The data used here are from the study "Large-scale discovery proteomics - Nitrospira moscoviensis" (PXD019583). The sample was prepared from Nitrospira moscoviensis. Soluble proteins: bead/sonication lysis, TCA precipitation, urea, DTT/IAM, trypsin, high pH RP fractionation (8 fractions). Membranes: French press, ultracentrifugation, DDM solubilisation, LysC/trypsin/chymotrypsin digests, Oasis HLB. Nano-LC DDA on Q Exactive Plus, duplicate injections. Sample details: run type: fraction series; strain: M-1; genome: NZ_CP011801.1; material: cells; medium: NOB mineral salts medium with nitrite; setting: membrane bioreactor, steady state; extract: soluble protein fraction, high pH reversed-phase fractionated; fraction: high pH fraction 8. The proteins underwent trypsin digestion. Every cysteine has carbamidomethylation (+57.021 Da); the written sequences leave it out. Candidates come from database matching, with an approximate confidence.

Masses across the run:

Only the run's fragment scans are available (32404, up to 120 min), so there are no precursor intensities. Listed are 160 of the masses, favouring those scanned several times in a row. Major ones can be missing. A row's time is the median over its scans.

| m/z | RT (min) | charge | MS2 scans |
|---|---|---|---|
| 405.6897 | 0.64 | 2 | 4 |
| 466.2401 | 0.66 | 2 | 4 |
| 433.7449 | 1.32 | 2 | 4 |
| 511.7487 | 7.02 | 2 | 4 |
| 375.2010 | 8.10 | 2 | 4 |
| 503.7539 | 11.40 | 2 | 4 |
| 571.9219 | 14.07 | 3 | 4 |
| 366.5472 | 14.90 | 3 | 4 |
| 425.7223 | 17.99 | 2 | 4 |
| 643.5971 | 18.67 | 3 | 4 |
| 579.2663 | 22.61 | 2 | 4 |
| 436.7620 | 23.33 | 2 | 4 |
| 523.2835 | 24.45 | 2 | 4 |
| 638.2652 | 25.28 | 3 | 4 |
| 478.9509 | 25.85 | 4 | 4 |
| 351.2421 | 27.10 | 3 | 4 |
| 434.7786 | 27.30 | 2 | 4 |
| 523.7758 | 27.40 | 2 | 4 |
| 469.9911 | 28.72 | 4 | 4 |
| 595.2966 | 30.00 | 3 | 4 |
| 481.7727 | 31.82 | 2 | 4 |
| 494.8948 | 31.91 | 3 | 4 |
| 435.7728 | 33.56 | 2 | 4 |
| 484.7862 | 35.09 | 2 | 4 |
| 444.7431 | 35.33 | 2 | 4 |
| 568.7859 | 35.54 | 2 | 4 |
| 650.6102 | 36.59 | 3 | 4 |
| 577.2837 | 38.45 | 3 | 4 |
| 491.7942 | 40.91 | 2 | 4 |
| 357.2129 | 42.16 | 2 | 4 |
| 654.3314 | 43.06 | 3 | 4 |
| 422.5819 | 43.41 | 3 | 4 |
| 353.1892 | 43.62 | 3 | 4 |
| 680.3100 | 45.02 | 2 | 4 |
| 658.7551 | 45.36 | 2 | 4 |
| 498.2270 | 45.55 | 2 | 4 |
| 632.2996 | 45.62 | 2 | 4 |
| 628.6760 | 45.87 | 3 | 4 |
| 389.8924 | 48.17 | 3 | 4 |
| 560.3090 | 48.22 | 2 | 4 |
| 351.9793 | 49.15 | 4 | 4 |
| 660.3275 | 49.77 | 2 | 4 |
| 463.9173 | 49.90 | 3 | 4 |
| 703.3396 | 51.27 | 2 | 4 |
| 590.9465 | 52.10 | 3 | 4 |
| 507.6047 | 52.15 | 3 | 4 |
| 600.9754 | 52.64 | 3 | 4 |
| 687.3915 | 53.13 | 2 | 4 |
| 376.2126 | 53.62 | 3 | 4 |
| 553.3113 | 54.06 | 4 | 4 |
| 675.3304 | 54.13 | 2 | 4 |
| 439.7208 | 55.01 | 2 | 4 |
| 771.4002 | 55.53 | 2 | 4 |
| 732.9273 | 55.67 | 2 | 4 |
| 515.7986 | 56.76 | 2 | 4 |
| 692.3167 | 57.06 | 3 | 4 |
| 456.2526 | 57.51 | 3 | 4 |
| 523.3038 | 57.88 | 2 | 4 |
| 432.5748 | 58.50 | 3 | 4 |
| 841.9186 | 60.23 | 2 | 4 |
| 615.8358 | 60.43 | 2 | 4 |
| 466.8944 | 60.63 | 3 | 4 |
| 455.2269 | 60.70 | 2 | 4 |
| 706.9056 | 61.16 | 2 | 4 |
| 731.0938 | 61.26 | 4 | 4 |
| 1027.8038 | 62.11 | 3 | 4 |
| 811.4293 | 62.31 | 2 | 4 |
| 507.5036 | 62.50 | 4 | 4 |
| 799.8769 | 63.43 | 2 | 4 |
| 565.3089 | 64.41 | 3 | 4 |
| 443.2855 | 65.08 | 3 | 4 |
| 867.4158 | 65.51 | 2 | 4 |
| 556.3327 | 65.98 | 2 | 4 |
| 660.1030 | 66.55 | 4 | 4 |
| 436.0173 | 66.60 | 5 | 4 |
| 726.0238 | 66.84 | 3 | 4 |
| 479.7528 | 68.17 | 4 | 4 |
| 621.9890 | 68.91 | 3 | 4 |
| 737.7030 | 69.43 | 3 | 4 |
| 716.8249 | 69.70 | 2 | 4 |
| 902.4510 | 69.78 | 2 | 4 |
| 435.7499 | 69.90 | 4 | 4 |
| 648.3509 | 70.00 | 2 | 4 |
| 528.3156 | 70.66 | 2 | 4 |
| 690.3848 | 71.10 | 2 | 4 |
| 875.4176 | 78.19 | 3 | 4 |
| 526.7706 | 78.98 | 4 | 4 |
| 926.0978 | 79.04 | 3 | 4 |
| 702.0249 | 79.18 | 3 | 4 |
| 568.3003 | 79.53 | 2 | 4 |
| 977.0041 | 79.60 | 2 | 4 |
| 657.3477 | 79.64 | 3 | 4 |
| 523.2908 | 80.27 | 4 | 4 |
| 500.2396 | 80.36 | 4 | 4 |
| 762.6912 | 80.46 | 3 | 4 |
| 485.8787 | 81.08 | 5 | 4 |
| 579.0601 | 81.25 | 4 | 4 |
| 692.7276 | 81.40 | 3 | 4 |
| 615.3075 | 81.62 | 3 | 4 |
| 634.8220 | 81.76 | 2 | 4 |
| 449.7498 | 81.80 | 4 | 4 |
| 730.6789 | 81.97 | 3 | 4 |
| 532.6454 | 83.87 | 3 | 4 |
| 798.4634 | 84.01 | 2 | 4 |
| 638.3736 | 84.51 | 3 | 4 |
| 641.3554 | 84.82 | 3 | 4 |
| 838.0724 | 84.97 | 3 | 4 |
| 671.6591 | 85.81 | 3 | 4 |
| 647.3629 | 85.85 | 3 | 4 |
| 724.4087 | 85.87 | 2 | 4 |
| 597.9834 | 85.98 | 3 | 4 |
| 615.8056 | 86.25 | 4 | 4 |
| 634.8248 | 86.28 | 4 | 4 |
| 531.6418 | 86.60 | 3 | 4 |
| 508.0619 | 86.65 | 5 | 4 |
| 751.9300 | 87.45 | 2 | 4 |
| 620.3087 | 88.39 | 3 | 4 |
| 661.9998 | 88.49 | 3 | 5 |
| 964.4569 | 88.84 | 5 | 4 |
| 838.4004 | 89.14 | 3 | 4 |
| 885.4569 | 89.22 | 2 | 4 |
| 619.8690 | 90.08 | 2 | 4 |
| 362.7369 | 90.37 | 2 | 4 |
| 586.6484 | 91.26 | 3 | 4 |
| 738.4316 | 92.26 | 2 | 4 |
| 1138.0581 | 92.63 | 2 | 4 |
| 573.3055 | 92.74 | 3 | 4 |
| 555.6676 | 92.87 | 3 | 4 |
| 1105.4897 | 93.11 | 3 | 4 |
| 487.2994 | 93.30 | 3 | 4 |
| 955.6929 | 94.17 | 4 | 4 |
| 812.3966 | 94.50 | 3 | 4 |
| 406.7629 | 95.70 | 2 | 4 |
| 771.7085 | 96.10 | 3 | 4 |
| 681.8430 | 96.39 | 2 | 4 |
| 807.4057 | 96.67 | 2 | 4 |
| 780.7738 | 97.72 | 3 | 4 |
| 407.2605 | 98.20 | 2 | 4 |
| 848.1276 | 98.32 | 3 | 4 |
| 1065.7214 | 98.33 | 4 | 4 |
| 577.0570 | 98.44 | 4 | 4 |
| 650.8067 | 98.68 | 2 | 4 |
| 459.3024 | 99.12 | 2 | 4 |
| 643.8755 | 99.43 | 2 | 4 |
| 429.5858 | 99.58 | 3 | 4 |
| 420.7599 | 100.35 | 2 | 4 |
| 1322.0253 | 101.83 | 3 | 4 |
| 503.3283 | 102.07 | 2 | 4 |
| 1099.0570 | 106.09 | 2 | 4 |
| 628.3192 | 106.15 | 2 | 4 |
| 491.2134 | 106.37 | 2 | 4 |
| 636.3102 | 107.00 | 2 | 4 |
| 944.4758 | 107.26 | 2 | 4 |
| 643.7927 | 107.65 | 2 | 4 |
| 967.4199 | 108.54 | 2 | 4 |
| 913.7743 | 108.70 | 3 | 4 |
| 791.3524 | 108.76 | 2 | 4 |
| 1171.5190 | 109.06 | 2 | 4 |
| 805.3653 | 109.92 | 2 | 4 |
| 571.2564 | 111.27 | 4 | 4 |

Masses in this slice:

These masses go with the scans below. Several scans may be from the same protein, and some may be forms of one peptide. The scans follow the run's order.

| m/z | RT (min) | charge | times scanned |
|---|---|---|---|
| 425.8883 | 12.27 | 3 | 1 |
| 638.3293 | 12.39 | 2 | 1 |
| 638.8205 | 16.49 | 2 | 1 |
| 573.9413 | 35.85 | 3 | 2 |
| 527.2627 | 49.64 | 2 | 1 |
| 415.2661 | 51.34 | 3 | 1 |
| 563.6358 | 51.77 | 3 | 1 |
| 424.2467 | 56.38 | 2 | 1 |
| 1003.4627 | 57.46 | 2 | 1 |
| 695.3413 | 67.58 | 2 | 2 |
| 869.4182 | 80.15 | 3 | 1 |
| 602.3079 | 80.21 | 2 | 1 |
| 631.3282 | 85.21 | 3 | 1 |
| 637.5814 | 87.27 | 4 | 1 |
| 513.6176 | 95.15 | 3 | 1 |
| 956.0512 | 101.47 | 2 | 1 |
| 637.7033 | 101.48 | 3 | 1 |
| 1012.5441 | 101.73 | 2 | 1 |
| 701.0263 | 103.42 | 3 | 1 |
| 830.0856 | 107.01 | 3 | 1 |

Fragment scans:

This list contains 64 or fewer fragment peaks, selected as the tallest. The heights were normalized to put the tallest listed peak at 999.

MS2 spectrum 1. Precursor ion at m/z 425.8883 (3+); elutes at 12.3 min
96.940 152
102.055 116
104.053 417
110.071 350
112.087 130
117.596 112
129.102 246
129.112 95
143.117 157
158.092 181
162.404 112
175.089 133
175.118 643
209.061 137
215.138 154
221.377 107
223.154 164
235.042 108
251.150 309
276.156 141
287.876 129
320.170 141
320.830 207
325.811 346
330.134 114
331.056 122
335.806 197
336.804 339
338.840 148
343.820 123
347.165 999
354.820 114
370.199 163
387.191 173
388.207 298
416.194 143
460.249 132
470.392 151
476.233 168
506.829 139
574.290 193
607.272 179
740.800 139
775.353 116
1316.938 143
Suggested sequence: LHHISNGGLGDR
Confidence: 99%
Source protein: Acyloxyacyl hydrolase (NITMOv2_0088, A0A0K2G6P9)
Annotated peaks: 110.071 = H immonium | 112.087 = R-17 immonium | 129.112 = R immonium | 158.092 = y1-17 | 175.118 = y1 | 223.154 = a2 | 251.150 = b2 | 347.165 = y3 | 370.199 = b3-18 | 388.207 = b3 | 460.249 = y4 | 574.290 = y6

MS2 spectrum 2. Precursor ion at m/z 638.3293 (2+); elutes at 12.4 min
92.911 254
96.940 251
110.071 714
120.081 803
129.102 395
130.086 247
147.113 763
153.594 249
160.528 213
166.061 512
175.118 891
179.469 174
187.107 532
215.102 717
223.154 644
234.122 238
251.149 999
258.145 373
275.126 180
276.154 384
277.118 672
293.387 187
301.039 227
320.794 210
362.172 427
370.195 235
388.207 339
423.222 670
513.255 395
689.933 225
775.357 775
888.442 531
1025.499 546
The same neutral mass as scan 1, in a different charge state and at about the same time. Shared peaks include that scan's b2, b3 and y1.
Suggested sequence: LHHISNGGLGDR
Confidence: 90%
Source protein: Acyloxyacyl hydrolase (NITMOv2_0088, A0A0K2G6P9)
Annotated peaks: 110.071 = H immonium | 175.118 = y1 | 223.154 = a2 | 251.149 = b2 | 370.195 = b3-18 | 388.207 = b3 | 513.255 = y10^2 | 775.357 = y8 | 888.442 = y9 | 1025.499 = y10

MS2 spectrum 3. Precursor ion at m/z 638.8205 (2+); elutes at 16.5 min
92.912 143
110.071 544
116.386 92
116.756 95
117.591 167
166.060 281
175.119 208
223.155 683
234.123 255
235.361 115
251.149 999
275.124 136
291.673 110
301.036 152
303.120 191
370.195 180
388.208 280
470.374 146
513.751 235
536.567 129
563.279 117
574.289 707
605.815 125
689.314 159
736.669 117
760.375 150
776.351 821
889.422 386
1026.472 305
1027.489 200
Compared with scan 2, this peptide measures about 0.98 Da heavier. Shared peaks include that scan's b2, b3 and y1. Moved by the same mass, divided by the ion's charge: scan 2's y8 to 776.351, y9 to 889.422, y10^2 to 513.751.
Suggested sequence: LHHISN[Deamidated]GGLGDR
Confidence: 99%
Source protein: Acyloxyacyl hydrolase (NITMOv2_0088, A0A0K2G6P9)
Annotated peaks: 110.071 = H immonium | 175.119 = y1 | 223.155 = a2 | 251.149 = b2 | 275.124 = internal HH | 370.195 = b3-18 | 388.208 = b3 | 513.751 = y10^2 | 574.289 = y6 | 689.314 = y7 | 760.375 = b7 | 776.351 = y8 | 889.422 = y9

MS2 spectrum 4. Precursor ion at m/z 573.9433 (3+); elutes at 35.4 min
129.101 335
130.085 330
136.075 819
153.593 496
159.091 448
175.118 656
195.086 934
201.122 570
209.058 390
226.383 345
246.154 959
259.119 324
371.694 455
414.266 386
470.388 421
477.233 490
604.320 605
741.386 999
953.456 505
Suggested sequence: HGIDLSGSPDHMQAVR
Confidence: 90%
Source protein: Chaperone protein DnaK (dnaK, A0A0K2GIK4)
Annotated peaks: 175.118 = y1 | 195.086 = b2 | 201.122 = internal LS | 477.233 = y8^2 | 604.320 = y5 | 953.456 = y8

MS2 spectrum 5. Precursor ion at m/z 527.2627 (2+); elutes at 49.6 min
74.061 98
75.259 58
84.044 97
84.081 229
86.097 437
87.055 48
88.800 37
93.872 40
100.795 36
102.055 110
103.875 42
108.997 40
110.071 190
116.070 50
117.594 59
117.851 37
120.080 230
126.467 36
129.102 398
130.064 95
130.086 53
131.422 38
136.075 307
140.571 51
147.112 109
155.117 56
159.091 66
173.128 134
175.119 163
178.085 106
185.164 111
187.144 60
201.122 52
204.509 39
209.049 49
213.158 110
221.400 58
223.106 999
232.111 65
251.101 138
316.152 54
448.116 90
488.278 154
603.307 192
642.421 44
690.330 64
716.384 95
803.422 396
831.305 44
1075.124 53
Suggested sequence: SYSLDELAR
Confidence: 99%
Source protein: Phosphoenolpyruvate synthase (ppsA, A0A0K2G7D9)
Annotated peaks: 84.044 = E-18 immonium | 86.097 = L/I immonium | 102.055 = E immonium | 136.075 = Y immonium | 173.128 = internal SL-28 | 175.119 = y1 | 201.122 = internal SL | 223.106 = a2 | 251.101 = b2 | 488.278 = y4 | 603.307 = y5 | 716.384 = y6 | 803.422 = y7

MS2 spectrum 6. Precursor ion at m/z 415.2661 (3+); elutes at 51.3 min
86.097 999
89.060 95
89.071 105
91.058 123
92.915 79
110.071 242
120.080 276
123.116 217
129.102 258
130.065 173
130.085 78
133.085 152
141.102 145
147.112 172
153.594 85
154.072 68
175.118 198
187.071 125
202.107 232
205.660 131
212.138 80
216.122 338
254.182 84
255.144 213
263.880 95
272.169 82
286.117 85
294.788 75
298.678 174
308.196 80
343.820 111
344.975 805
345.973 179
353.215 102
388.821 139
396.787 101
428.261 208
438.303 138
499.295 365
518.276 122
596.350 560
Suggested sequence: LKVPPLPAGVPR
Confidence: 99%
Source protein: Chaperone protein DnaK (dnaK, A0A0K2GIK4)
Annotated peaks: 86.097 = L/I immonium | 175.118 = y1 | 255.144 = y2-17 | 272.169 = y2 | 298.678 = y6^2 | 308.196 = internal PPL | 428.261 = y4 | 438.303 = b4 | 499.295 = y5 | 596.350 = y6

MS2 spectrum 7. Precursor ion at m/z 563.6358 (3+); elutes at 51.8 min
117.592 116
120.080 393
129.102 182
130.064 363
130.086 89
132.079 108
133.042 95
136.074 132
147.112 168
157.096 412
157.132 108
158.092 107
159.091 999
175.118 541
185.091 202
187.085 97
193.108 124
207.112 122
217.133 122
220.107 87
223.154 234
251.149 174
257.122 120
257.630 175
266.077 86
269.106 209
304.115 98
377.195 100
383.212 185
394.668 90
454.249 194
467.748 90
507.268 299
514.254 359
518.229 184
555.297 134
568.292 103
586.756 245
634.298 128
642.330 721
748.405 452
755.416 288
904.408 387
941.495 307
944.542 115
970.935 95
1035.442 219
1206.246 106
Suggested sequence: HIAQGLQWISTAAHR
Confidence: 99%
Source protein: Methyltransferase type 11 domain-containing protein (NITMOv2_2450, A0A0K2GD39)
Annotated peaks: 158.092 = y1-17 | 159.091 = W immonium | 175.118 = y1 | 223.154 = a2 | 251.149 = b2 | 257.122 = internal AQG | 383.212 = y3 | 454.249 = y4 | 467.748 = b8^2 | 507.268 = b5 | 555.297 = y5 | 642.330 = y6 | 748.405 = b7 | 755.416 = y7 | 941.495 = y8
Apparently also in the isolation window: SPSFVHMGAFDHMAR/3 at m/z 563.92, with 185.091 = b2 | 377.195 = y3 | 514.254 = y4 | 904.408 = y8 | 1035.442 = y9

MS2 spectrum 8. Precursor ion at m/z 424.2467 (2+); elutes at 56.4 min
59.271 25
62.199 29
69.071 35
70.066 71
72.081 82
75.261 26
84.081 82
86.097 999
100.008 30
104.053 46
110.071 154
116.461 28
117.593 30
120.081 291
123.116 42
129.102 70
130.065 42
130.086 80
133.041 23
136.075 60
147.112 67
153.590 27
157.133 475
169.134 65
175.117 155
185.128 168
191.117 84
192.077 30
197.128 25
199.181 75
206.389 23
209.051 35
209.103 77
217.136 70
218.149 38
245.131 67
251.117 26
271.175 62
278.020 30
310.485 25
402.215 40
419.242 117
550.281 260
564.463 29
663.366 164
Suggested sequence: ALIMMLR
Confidence: 99%
Source protein: Methyltransferase type 11 domain-containing protein (NITMOv2_2450, A0A0K2GD39)
Annotated peaks: 86.097 = L/I immonium | 104.053 = M immonium | 157.133 = a2 | 175.117 = y1 | 185.128 = b2 | 217.136 = internal IM-28 | 245.131 = internal IM | 271.175 = y2-17 | 402.215 = y3-17 | 419.242 = y3 | 550.281 = y4 | 663.366 = y5

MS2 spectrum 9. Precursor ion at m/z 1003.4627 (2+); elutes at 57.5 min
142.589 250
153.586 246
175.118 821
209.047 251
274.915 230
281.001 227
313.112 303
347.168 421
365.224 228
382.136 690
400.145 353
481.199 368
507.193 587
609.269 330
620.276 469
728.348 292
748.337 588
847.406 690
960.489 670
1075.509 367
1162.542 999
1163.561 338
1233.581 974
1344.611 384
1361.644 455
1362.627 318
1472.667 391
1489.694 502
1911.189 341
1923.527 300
Suggested sequence: EGSGSVQQASDIVQLCGDR
Confidence: 99%
Source protein: 4-hydroxy-tetrahydrodipicolinate synthase (dapA, A0A0K2G8B5)
Annotated peaks: 175.118 = y1 | 313.112 = b4-18 | 347.168 = y3 | 400.145 = b5-18 | 507.193 = y4 | 620.276 = y5 | 748.337 = y6 | 847.406 = y7 | 960.489 = y8 | 1075.509 = y9 | 1162.542 = y10 | 1233.581 = y11 | 1344.611 = y12-17 | 1361.644 = y12 | 1472.667 = y13-17 | 1489.694 = y13

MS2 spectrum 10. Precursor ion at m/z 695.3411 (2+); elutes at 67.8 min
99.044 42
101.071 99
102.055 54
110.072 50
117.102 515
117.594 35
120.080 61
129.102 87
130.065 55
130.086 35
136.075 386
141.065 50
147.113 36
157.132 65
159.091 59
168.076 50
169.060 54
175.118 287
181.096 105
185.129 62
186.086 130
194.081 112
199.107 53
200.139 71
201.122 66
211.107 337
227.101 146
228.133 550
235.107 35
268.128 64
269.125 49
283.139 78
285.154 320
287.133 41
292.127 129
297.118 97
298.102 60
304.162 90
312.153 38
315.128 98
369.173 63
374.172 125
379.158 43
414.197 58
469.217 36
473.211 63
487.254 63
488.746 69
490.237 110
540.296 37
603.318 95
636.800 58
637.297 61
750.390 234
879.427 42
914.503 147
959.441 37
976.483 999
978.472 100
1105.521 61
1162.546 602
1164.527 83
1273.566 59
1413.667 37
Suggested sequence: VQGEPEFLWER
Confidence: 99%
Source protein: Corrinoid adenosyltransferase (yvqK, A0A0K2GBC6)
Annotated peaks: 101.071 = Q immonium | 102.055 = E immonium | 120.080 = F immonium | 159.091 = W immonium | 175.118 = y1 | 186.086 = internal QG | 199.107 = internal EP-28 | 200.139 = a2 | 211.107 = b2-17 | 227.101 = internal EP | 228.133 = b2 | 268.128 = b3-17 | 285.154 = b3 | 287.133 = y2-17 | 297.118 = internal QGE-18 | 304.162 = y2 | 315.128 = internal QGE | 374.172 = internal PEF | 414.197 = b4 | 473.211 = y3-17 | 487.254 = internal PEFL | 488.746 = y7^2 | 490.237 = y3 | 603.318 = y4 | 636.800 = y10-18^2 | 637.297 = y10-17^2 | 750.390 = y5 | 879.427 = y6 | 976.483 = y7 | 1105.521 = y8 | 1162.546 = y9 | 1273.566 = y10-17

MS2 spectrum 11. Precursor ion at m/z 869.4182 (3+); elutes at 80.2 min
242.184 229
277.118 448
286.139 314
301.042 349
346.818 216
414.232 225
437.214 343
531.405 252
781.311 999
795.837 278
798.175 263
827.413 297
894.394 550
Suggested sequence: LKDGIFEVLATNGDTHLGGDDFDR picked at isotope +1
Confidence: 85%
Other contenders: something else [15%]
Source protein: Chaperone protein DnaK (dnaK, A0A0K2GIK4)
Annotated peaks: 242.184 = b2 | 277.118 = internal FE | 286.139 = internal DGI | 414.232 = b4 | 437.214 = y3 | 781.311 = y7 | 795.837 = y15^2 | 894.394 = y8

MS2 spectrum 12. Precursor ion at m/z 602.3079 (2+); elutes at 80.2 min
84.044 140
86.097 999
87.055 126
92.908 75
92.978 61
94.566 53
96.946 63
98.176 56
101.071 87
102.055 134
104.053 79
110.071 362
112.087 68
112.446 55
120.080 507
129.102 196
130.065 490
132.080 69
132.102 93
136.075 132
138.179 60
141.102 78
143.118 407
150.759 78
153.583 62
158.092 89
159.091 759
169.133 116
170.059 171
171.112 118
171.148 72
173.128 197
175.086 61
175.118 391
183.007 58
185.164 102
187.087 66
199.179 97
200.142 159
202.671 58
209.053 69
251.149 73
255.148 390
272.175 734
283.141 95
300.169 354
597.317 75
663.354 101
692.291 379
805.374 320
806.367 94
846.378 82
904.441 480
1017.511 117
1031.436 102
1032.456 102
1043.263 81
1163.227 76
Suggested sequence: WLVLGCGWGR
Confidence: 99%
Source protein: Methyltransferase type 11 domain-containing protein (NITMOv2_2450, A0A0K2GD39)
Annotated peaks: 86.097 = L/I immonium | 112.087 = R-17 immonium | 143.118 = internal LG-28 | 158.092 = y1-17 | 159.091 = W immonium | 171.112 = internal LG | 175.118 = y1 | 272.175 = a2 | 300.169 = b2 | 692.291 = y6 | 805.374 = y7 | 904.441 = y8

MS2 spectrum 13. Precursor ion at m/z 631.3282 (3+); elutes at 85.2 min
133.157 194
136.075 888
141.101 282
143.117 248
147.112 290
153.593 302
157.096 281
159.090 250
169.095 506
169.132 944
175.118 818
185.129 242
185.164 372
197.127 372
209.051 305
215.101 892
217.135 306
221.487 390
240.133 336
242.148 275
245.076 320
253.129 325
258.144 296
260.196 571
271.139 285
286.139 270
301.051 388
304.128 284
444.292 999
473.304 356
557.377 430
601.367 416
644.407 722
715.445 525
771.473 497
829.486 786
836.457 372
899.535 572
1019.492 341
Suggested sequence: VDAYGTVDELNASIGIVR
Confidence: 90%
Source protein: Corrinoid adenosyltransferase (yvqK, A0A0K2GBC6)
Annotated peaks: 136.075 = Y immonium | 175.118 = y1 | 215.101 = b2 | 258.144 = a3 | 286.139 = b3 | 444.292 = y4 | 557.377 = y5 | 644.407 = y6 | 715.445 = y7 | 829.486 = y8

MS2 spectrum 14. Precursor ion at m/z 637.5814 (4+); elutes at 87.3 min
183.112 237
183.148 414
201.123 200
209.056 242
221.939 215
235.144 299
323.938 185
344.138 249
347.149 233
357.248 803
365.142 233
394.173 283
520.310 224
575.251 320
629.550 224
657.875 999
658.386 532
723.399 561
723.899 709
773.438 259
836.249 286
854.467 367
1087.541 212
Suggested sequence: unidentified

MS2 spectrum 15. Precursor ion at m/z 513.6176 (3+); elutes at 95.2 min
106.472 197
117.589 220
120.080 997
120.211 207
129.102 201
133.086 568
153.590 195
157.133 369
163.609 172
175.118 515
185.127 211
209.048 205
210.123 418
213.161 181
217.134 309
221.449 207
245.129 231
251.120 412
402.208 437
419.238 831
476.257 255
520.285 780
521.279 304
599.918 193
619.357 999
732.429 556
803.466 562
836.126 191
Suggested sequence: MFTGSLVAIVTPFR
Confidence: 90%
Source protein: 4-hydroxy-tetrahydrodipicolinate synthase (dapA, A0A0K2G8B5)
Annotated peaks: 120.080 = F immonium | 157.133 = internal AI-28 | 175.118 = y1 | 185.127 = internal AI | 210.123 = y3^2 | 217.134 = internal PF-28 | 245.129 = internal PF | 251.120 = a2 | 402.208 = y3-17 | 419.238 = y3 | 520.285 = y4 | 619.357 = y5 | 803.466 = y7

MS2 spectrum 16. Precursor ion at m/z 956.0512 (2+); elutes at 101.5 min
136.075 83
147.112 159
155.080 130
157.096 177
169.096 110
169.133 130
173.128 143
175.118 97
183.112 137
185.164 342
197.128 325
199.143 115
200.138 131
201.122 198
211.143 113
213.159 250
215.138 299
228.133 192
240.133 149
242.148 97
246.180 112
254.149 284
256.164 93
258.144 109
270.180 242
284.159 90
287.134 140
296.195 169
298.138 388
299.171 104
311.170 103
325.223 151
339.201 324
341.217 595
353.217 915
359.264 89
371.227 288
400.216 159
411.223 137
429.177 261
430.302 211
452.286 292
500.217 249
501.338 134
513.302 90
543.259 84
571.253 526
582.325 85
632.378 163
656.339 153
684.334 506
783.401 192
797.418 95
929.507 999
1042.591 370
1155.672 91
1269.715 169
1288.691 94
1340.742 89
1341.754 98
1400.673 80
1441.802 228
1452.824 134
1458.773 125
Suggested sequence: GVITVTANLLPAEMAALVK
Confidence: 99%
Source protein: 4-hydroxy-tetrahydrodipicolinate synthase (dapA, A0A0K2G8B5)
Annotated peaks: 147.112 = y1 | 157.096 = b2 | 246.180 = y2 | 256.164 = internal AAL | 270.180 = b3 | 287.134 = internal TAN | 298.138 = internal PAE | 299.171 = internal ANL | 341.217 = internal NLL | 353.217 = b4-18 | 359.264 = y3 | 371.227 = b4 | 400.216 = internal TANL | 411.223 = internal LPAE | 429.177 = internal PAEM | 430.302 = y4 | 452.286 = b5-18 | 500.217 = internal PAEMA | 501.338 = y5 | 571.253 = internal PAEMAA | 632.378 = y6 | 929.507 = y9 | 1042.591 = y10 | 1155.672 = y11 | 1269.715 = y12 | 1441.802 = y14

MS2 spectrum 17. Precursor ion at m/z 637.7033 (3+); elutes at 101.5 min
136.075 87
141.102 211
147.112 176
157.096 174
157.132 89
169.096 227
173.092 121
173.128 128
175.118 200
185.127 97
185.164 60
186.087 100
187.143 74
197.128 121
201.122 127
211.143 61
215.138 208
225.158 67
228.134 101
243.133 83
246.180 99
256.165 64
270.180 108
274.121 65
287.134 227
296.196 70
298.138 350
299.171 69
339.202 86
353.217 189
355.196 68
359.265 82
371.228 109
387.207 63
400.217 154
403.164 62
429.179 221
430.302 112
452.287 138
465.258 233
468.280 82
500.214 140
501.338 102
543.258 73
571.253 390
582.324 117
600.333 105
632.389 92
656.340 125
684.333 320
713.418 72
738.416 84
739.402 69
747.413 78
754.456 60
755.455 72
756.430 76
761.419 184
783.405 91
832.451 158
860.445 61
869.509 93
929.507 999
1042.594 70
Same neutral mass as scan 16, at another charge and at about the same time. Shared peaks include scan 16's y1, y2, y3, y4, y5, y6, y9 and y10.
Suggested sequence: GVITVTANLLPAEMAALVK
Confidence: 99%
Source protein: 4-hydroxy-tetrahydrodipicolinate synthase (dapA, A0A0K2G8B5)
Annotated peaks: 147.112 = y1 | 157.096 = b2 | 246.180 = y2 | 256.165 = internal AAL | 270.180 = b3 | 274.121 = internal MAA | 287.134 = internal TAN | 298.138 = internal PAE | 299.171 = internal ANL | 353.217 = b4-18 | 359.265 = y3 | 371.228 = b4 | 387.207 = internal MAAL | 400.217 = internal TANL | 403.164 = internal AEMA | 429.179 = internal PAEM | 430.302 = y4 | 452.287 = b5-18 | 465.258 = y9^2 | 500.214 = internal PAEMA | 501.338 = y5 | 571.253 = internal PAEMAA | 632.389 = y6 | 738.416 = b8-18 | 739.402 = b8-17 | 756.430 = b8 | 761.419 = y7 | 832.451 = y8 | 869.509 = b9 | 929.507 = y9 | 1042.594 = y10

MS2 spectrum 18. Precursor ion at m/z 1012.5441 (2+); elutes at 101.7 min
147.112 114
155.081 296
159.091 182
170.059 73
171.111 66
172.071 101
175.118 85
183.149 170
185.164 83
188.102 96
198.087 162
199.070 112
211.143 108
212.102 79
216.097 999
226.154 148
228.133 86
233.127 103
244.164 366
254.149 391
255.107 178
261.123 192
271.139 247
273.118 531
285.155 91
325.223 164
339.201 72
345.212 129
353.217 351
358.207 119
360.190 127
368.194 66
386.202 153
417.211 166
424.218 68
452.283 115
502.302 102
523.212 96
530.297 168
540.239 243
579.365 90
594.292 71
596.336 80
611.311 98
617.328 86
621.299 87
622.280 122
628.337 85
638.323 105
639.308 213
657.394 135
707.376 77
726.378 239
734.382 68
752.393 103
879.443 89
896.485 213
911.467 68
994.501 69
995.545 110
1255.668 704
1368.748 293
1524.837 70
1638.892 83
Suggested sequence: NTGINGVLPYVGISFFTPK
Confidence: 99%
Source protein: Acyloxyacyl hydrolase (NITMOv2_0088, A0A0K2G6P9)
Annotated peaks: 147.112 = y1 | 171.111 = internal GI | 172.071 = internal NG | 183.149 = internal LP-28 | 188.102 = a2 | 198.087 = b2-18 | 199.070 = b2-17 | 211.143 = internal LP | 216.097 = b2 | 226.154 = y2-18 | 228.133 = internal IN | 233.127 = internal PY-28 | 244.164 = y2 | 255.107 = b3-18 | 261.123 = internal PY | 271.139 = internal NGV | 273.118 = b3 | 285.155 = internal GIN | 345.212 = y3 | 358.207 = a4 | 360.190 = internal PYV | 368.194 = b4-18 | 386.202 = b4 | 417.211 = internal PYVG | 530.297 = internal PYVGI | 540.239 = b6-17 | 617.328 = internal PYVGIS | 628.337 = y11^2 | 638.323 = b7-18 | 639.308 = b7-17 | 726.378 = y6 | 752.393 = b8-17 | 896.485 = y8 | 995.545 = y9 | 1255.668 = y11 | 1368.748 = y12 | 1524.837 = y14 | 1638.892 = y15

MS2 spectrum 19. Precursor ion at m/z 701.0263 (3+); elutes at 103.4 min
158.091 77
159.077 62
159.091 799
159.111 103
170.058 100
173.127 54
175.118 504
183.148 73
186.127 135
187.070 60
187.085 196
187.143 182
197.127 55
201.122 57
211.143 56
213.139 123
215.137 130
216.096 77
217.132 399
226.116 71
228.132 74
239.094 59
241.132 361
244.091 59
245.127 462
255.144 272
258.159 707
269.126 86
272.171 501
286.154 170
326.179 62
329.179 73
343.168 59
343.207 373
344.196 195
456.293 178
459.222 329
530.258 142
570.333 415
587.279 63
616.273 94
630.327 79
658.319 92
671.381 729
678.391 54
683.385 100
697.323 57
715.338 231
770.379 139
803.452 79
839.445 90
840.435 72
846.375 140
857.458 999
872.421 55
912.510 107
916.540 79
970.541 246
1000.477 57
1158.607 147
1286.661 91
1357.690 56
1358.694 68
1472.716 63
Suggested sequence: WVPFVDAGAGMIWTNLAPR
Confidence: 99%
Source protein: Acyloxyacyl hydrolase (NITMOv2_0088, A0A0K2G6P9)
Annotated peaks: 158.091 = y1-17 | 159.077 = internal DA-28 | 159.091 = W immonium | 175.118 = y1 | 187.070 = internal DA | 197.127 = internal VP | 216.096 = internal TN | 217.132 = internal PF-28 | 228.132 = internal NL | 244.091 = internal DAG | 245.127 = internal PF | 255.144 = y2-17 | 258.159 = a2 | 272.171 = y2 | 286.154 = b2 | 326.179 = y3-17 | 329.179 = internal TNL | 343.207 = y3 | 344.196 = internal VPF | 456.293 = y4 | 459.222 = internal PFVD | 530.258 = internal PFVDA | 570.333 = y5 | 587.279 = internal PFVDAG | 671.381 = y6 | 839.445 = y7-18 | 840.435 = y7-17 | 857.458 = y7 | 872.421 = b8 | 970.541 = y8 | 1000.477 = b10 | 1158.607 = y10 | 1286.661 = y12 | 1357.690 = y13 | 1358.694 = y13 M+1 | 1472.716 = y14

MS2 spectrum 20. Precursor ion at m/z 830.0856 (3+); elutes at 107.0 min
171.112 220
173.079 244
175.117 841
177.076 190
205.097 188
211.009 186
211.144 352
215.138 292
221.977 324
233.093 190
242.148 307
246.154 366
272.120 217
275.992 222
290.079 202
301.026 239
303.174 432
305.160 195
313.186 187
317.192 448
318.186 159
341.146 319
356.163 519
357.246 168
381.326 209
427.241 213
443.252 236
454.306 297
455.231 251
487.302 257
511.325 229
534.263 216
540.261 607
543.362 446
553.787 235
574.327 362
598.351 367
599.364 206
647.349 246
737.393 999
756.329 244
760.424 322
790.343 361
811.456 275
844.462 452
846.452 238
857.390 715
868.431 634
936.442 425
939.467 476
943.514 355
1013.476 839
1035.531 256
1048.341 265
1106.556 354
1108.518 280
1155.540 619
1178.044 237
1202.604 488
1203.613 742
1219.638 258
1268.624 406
Suggested sequence: LPYAAASFDVALLTDAMYSAIAGR picked at isotope +1
Confidence: 99%
Source protein: Methyltransferase type 11 domain-containing protein (NITMOv2_2450, A0A0K2GD39)
Annotated peaks: 175.117 = y1 | 211.144 = b2 | 242.148 = internal IAG | 303.174 = y3 | 313.186 = internal AIAG | 427.241 = b4-18 | 443.252 = internal LLTD | 487.302 = y5 | 574.327 = y6 | 737.393 = y7 | 868.431 = y8 | 936.442 = b9 | 939.467 = y9 | 1035.531 = b10 | 1106.556 = b11 | 1155.540 = y11 | 1219.638 = b12 | 1268.624 = y12

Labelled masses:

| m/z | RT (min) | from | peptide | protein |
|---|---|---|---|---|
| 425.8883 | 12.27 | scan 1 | LHHISNGGLGDR | Acyloxyacyl hydrolase (A0A0K2G6P9) |
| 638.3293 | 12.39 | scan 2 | LHHISNGGLGDR | Acyloxyacyl hydrolase (A0A0K2G6P9) |
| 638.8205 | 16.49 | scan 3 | LHHISN[Deamidated]GGLGDR | Acyloxyacyl hydrolase (A0A0K2G6P9) |
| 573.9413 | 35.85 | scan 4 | HGIDLSGSPDHMQAVR | dnaK |
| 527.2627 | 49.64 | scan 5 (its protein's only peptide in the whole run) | SYSLDELAR | ppsA (rests on one peptide) |
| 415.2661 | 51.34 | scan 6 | LKVPPLPAGVPR | dnaK |
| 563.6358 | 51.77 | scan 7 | HIAQGLQWISTAAHR | Methyltransferase type 11 domain-containing protein (A0A0K2GD39) |
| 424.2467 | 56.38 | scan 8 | ALIMMLR | Methyltransferase type 11 domain-containing protein (A0A0K2GD39) |
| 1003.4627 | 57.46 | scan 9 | EGSGSVQQASDIVQLCGDR | dapA |
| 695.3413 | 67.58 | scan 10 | VQGEPEFLWER | yvqK |
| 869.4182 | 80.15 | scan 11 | LKDGIFEVLATNGDTHLGGDDFDR picked at isotope +1 | dnaK |
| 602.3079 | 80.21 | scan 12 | WLVLGCGWGR | Methyltransferase type 11 domain-containing protein (A0A0K2GD39) |
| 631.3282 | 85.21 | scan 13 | VDAYGTVDELNASIGIVR | yvqK |
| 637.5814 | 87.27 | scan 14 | not assigned | - |
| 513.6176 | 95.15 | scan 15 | MFTGSLVAIVTPFR | dapA |
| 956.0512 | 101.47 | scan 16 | GVITVTANLLPAEMAALVK | dapA |
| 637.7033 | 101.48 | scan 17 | GVITVTANLLPAEMAALVK | dapA |
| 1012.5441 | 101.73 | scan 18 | NTGINGVLPYVGISFFTPK | Acyloxyacyl hydrolase (A0A0K2G6P9) |
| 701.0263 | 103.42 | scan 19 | WVPFVDAGAGMIWTNLAPR | Acyloxyacyl hydrolase (A0A0K2G6P9) |
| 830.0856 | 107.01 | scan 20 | LPYAAASFDVALLTDAMYSAIAGR picked at isotope +1 | Methyltransferase type 11 domain-containing protein (A0A0K2GD39) |

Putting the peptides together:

- Scans 1, 2, 3, 18 and 19: 3 peptides of Acyloxyacyl hydrolase (NITMOv2_0088, A0A0K2G6P9). These scans cover residues 129-147 and 181-211 of its 213 residues.
- Scans 4, 6 and 11: 3 peptides of Chaperone protein DnaK (dnaK, A0A0K2GIK4). These scans cover residues 202-225, 239-254 and 446-457 of its 606 residues.
- Scans 7, 8, 12 and 20: 4 peptides of Methyltransferase type 11 domain-containing protein (NITMOv2_2450, A0A0K2GD39). These scans cover residues 10-24, 88-97, 143-166 and 206-212 of its 284 residues.
- Scans 9, 15, 16 and 17: 3 peptides of 4-hydroxy-tetrahydrodipicolinate synthase (dapA, A0A0K2G8B5). These scans cover residues 1-14, 161-179 and 200-218 of its 290 residues.
- Scans 10 and 13: 2 peptides of Corrinoid adenosyltransferase (yvqK, A0A0K2GBC6). These scans cover residues 31-48 and 181-191 of its 198 residues.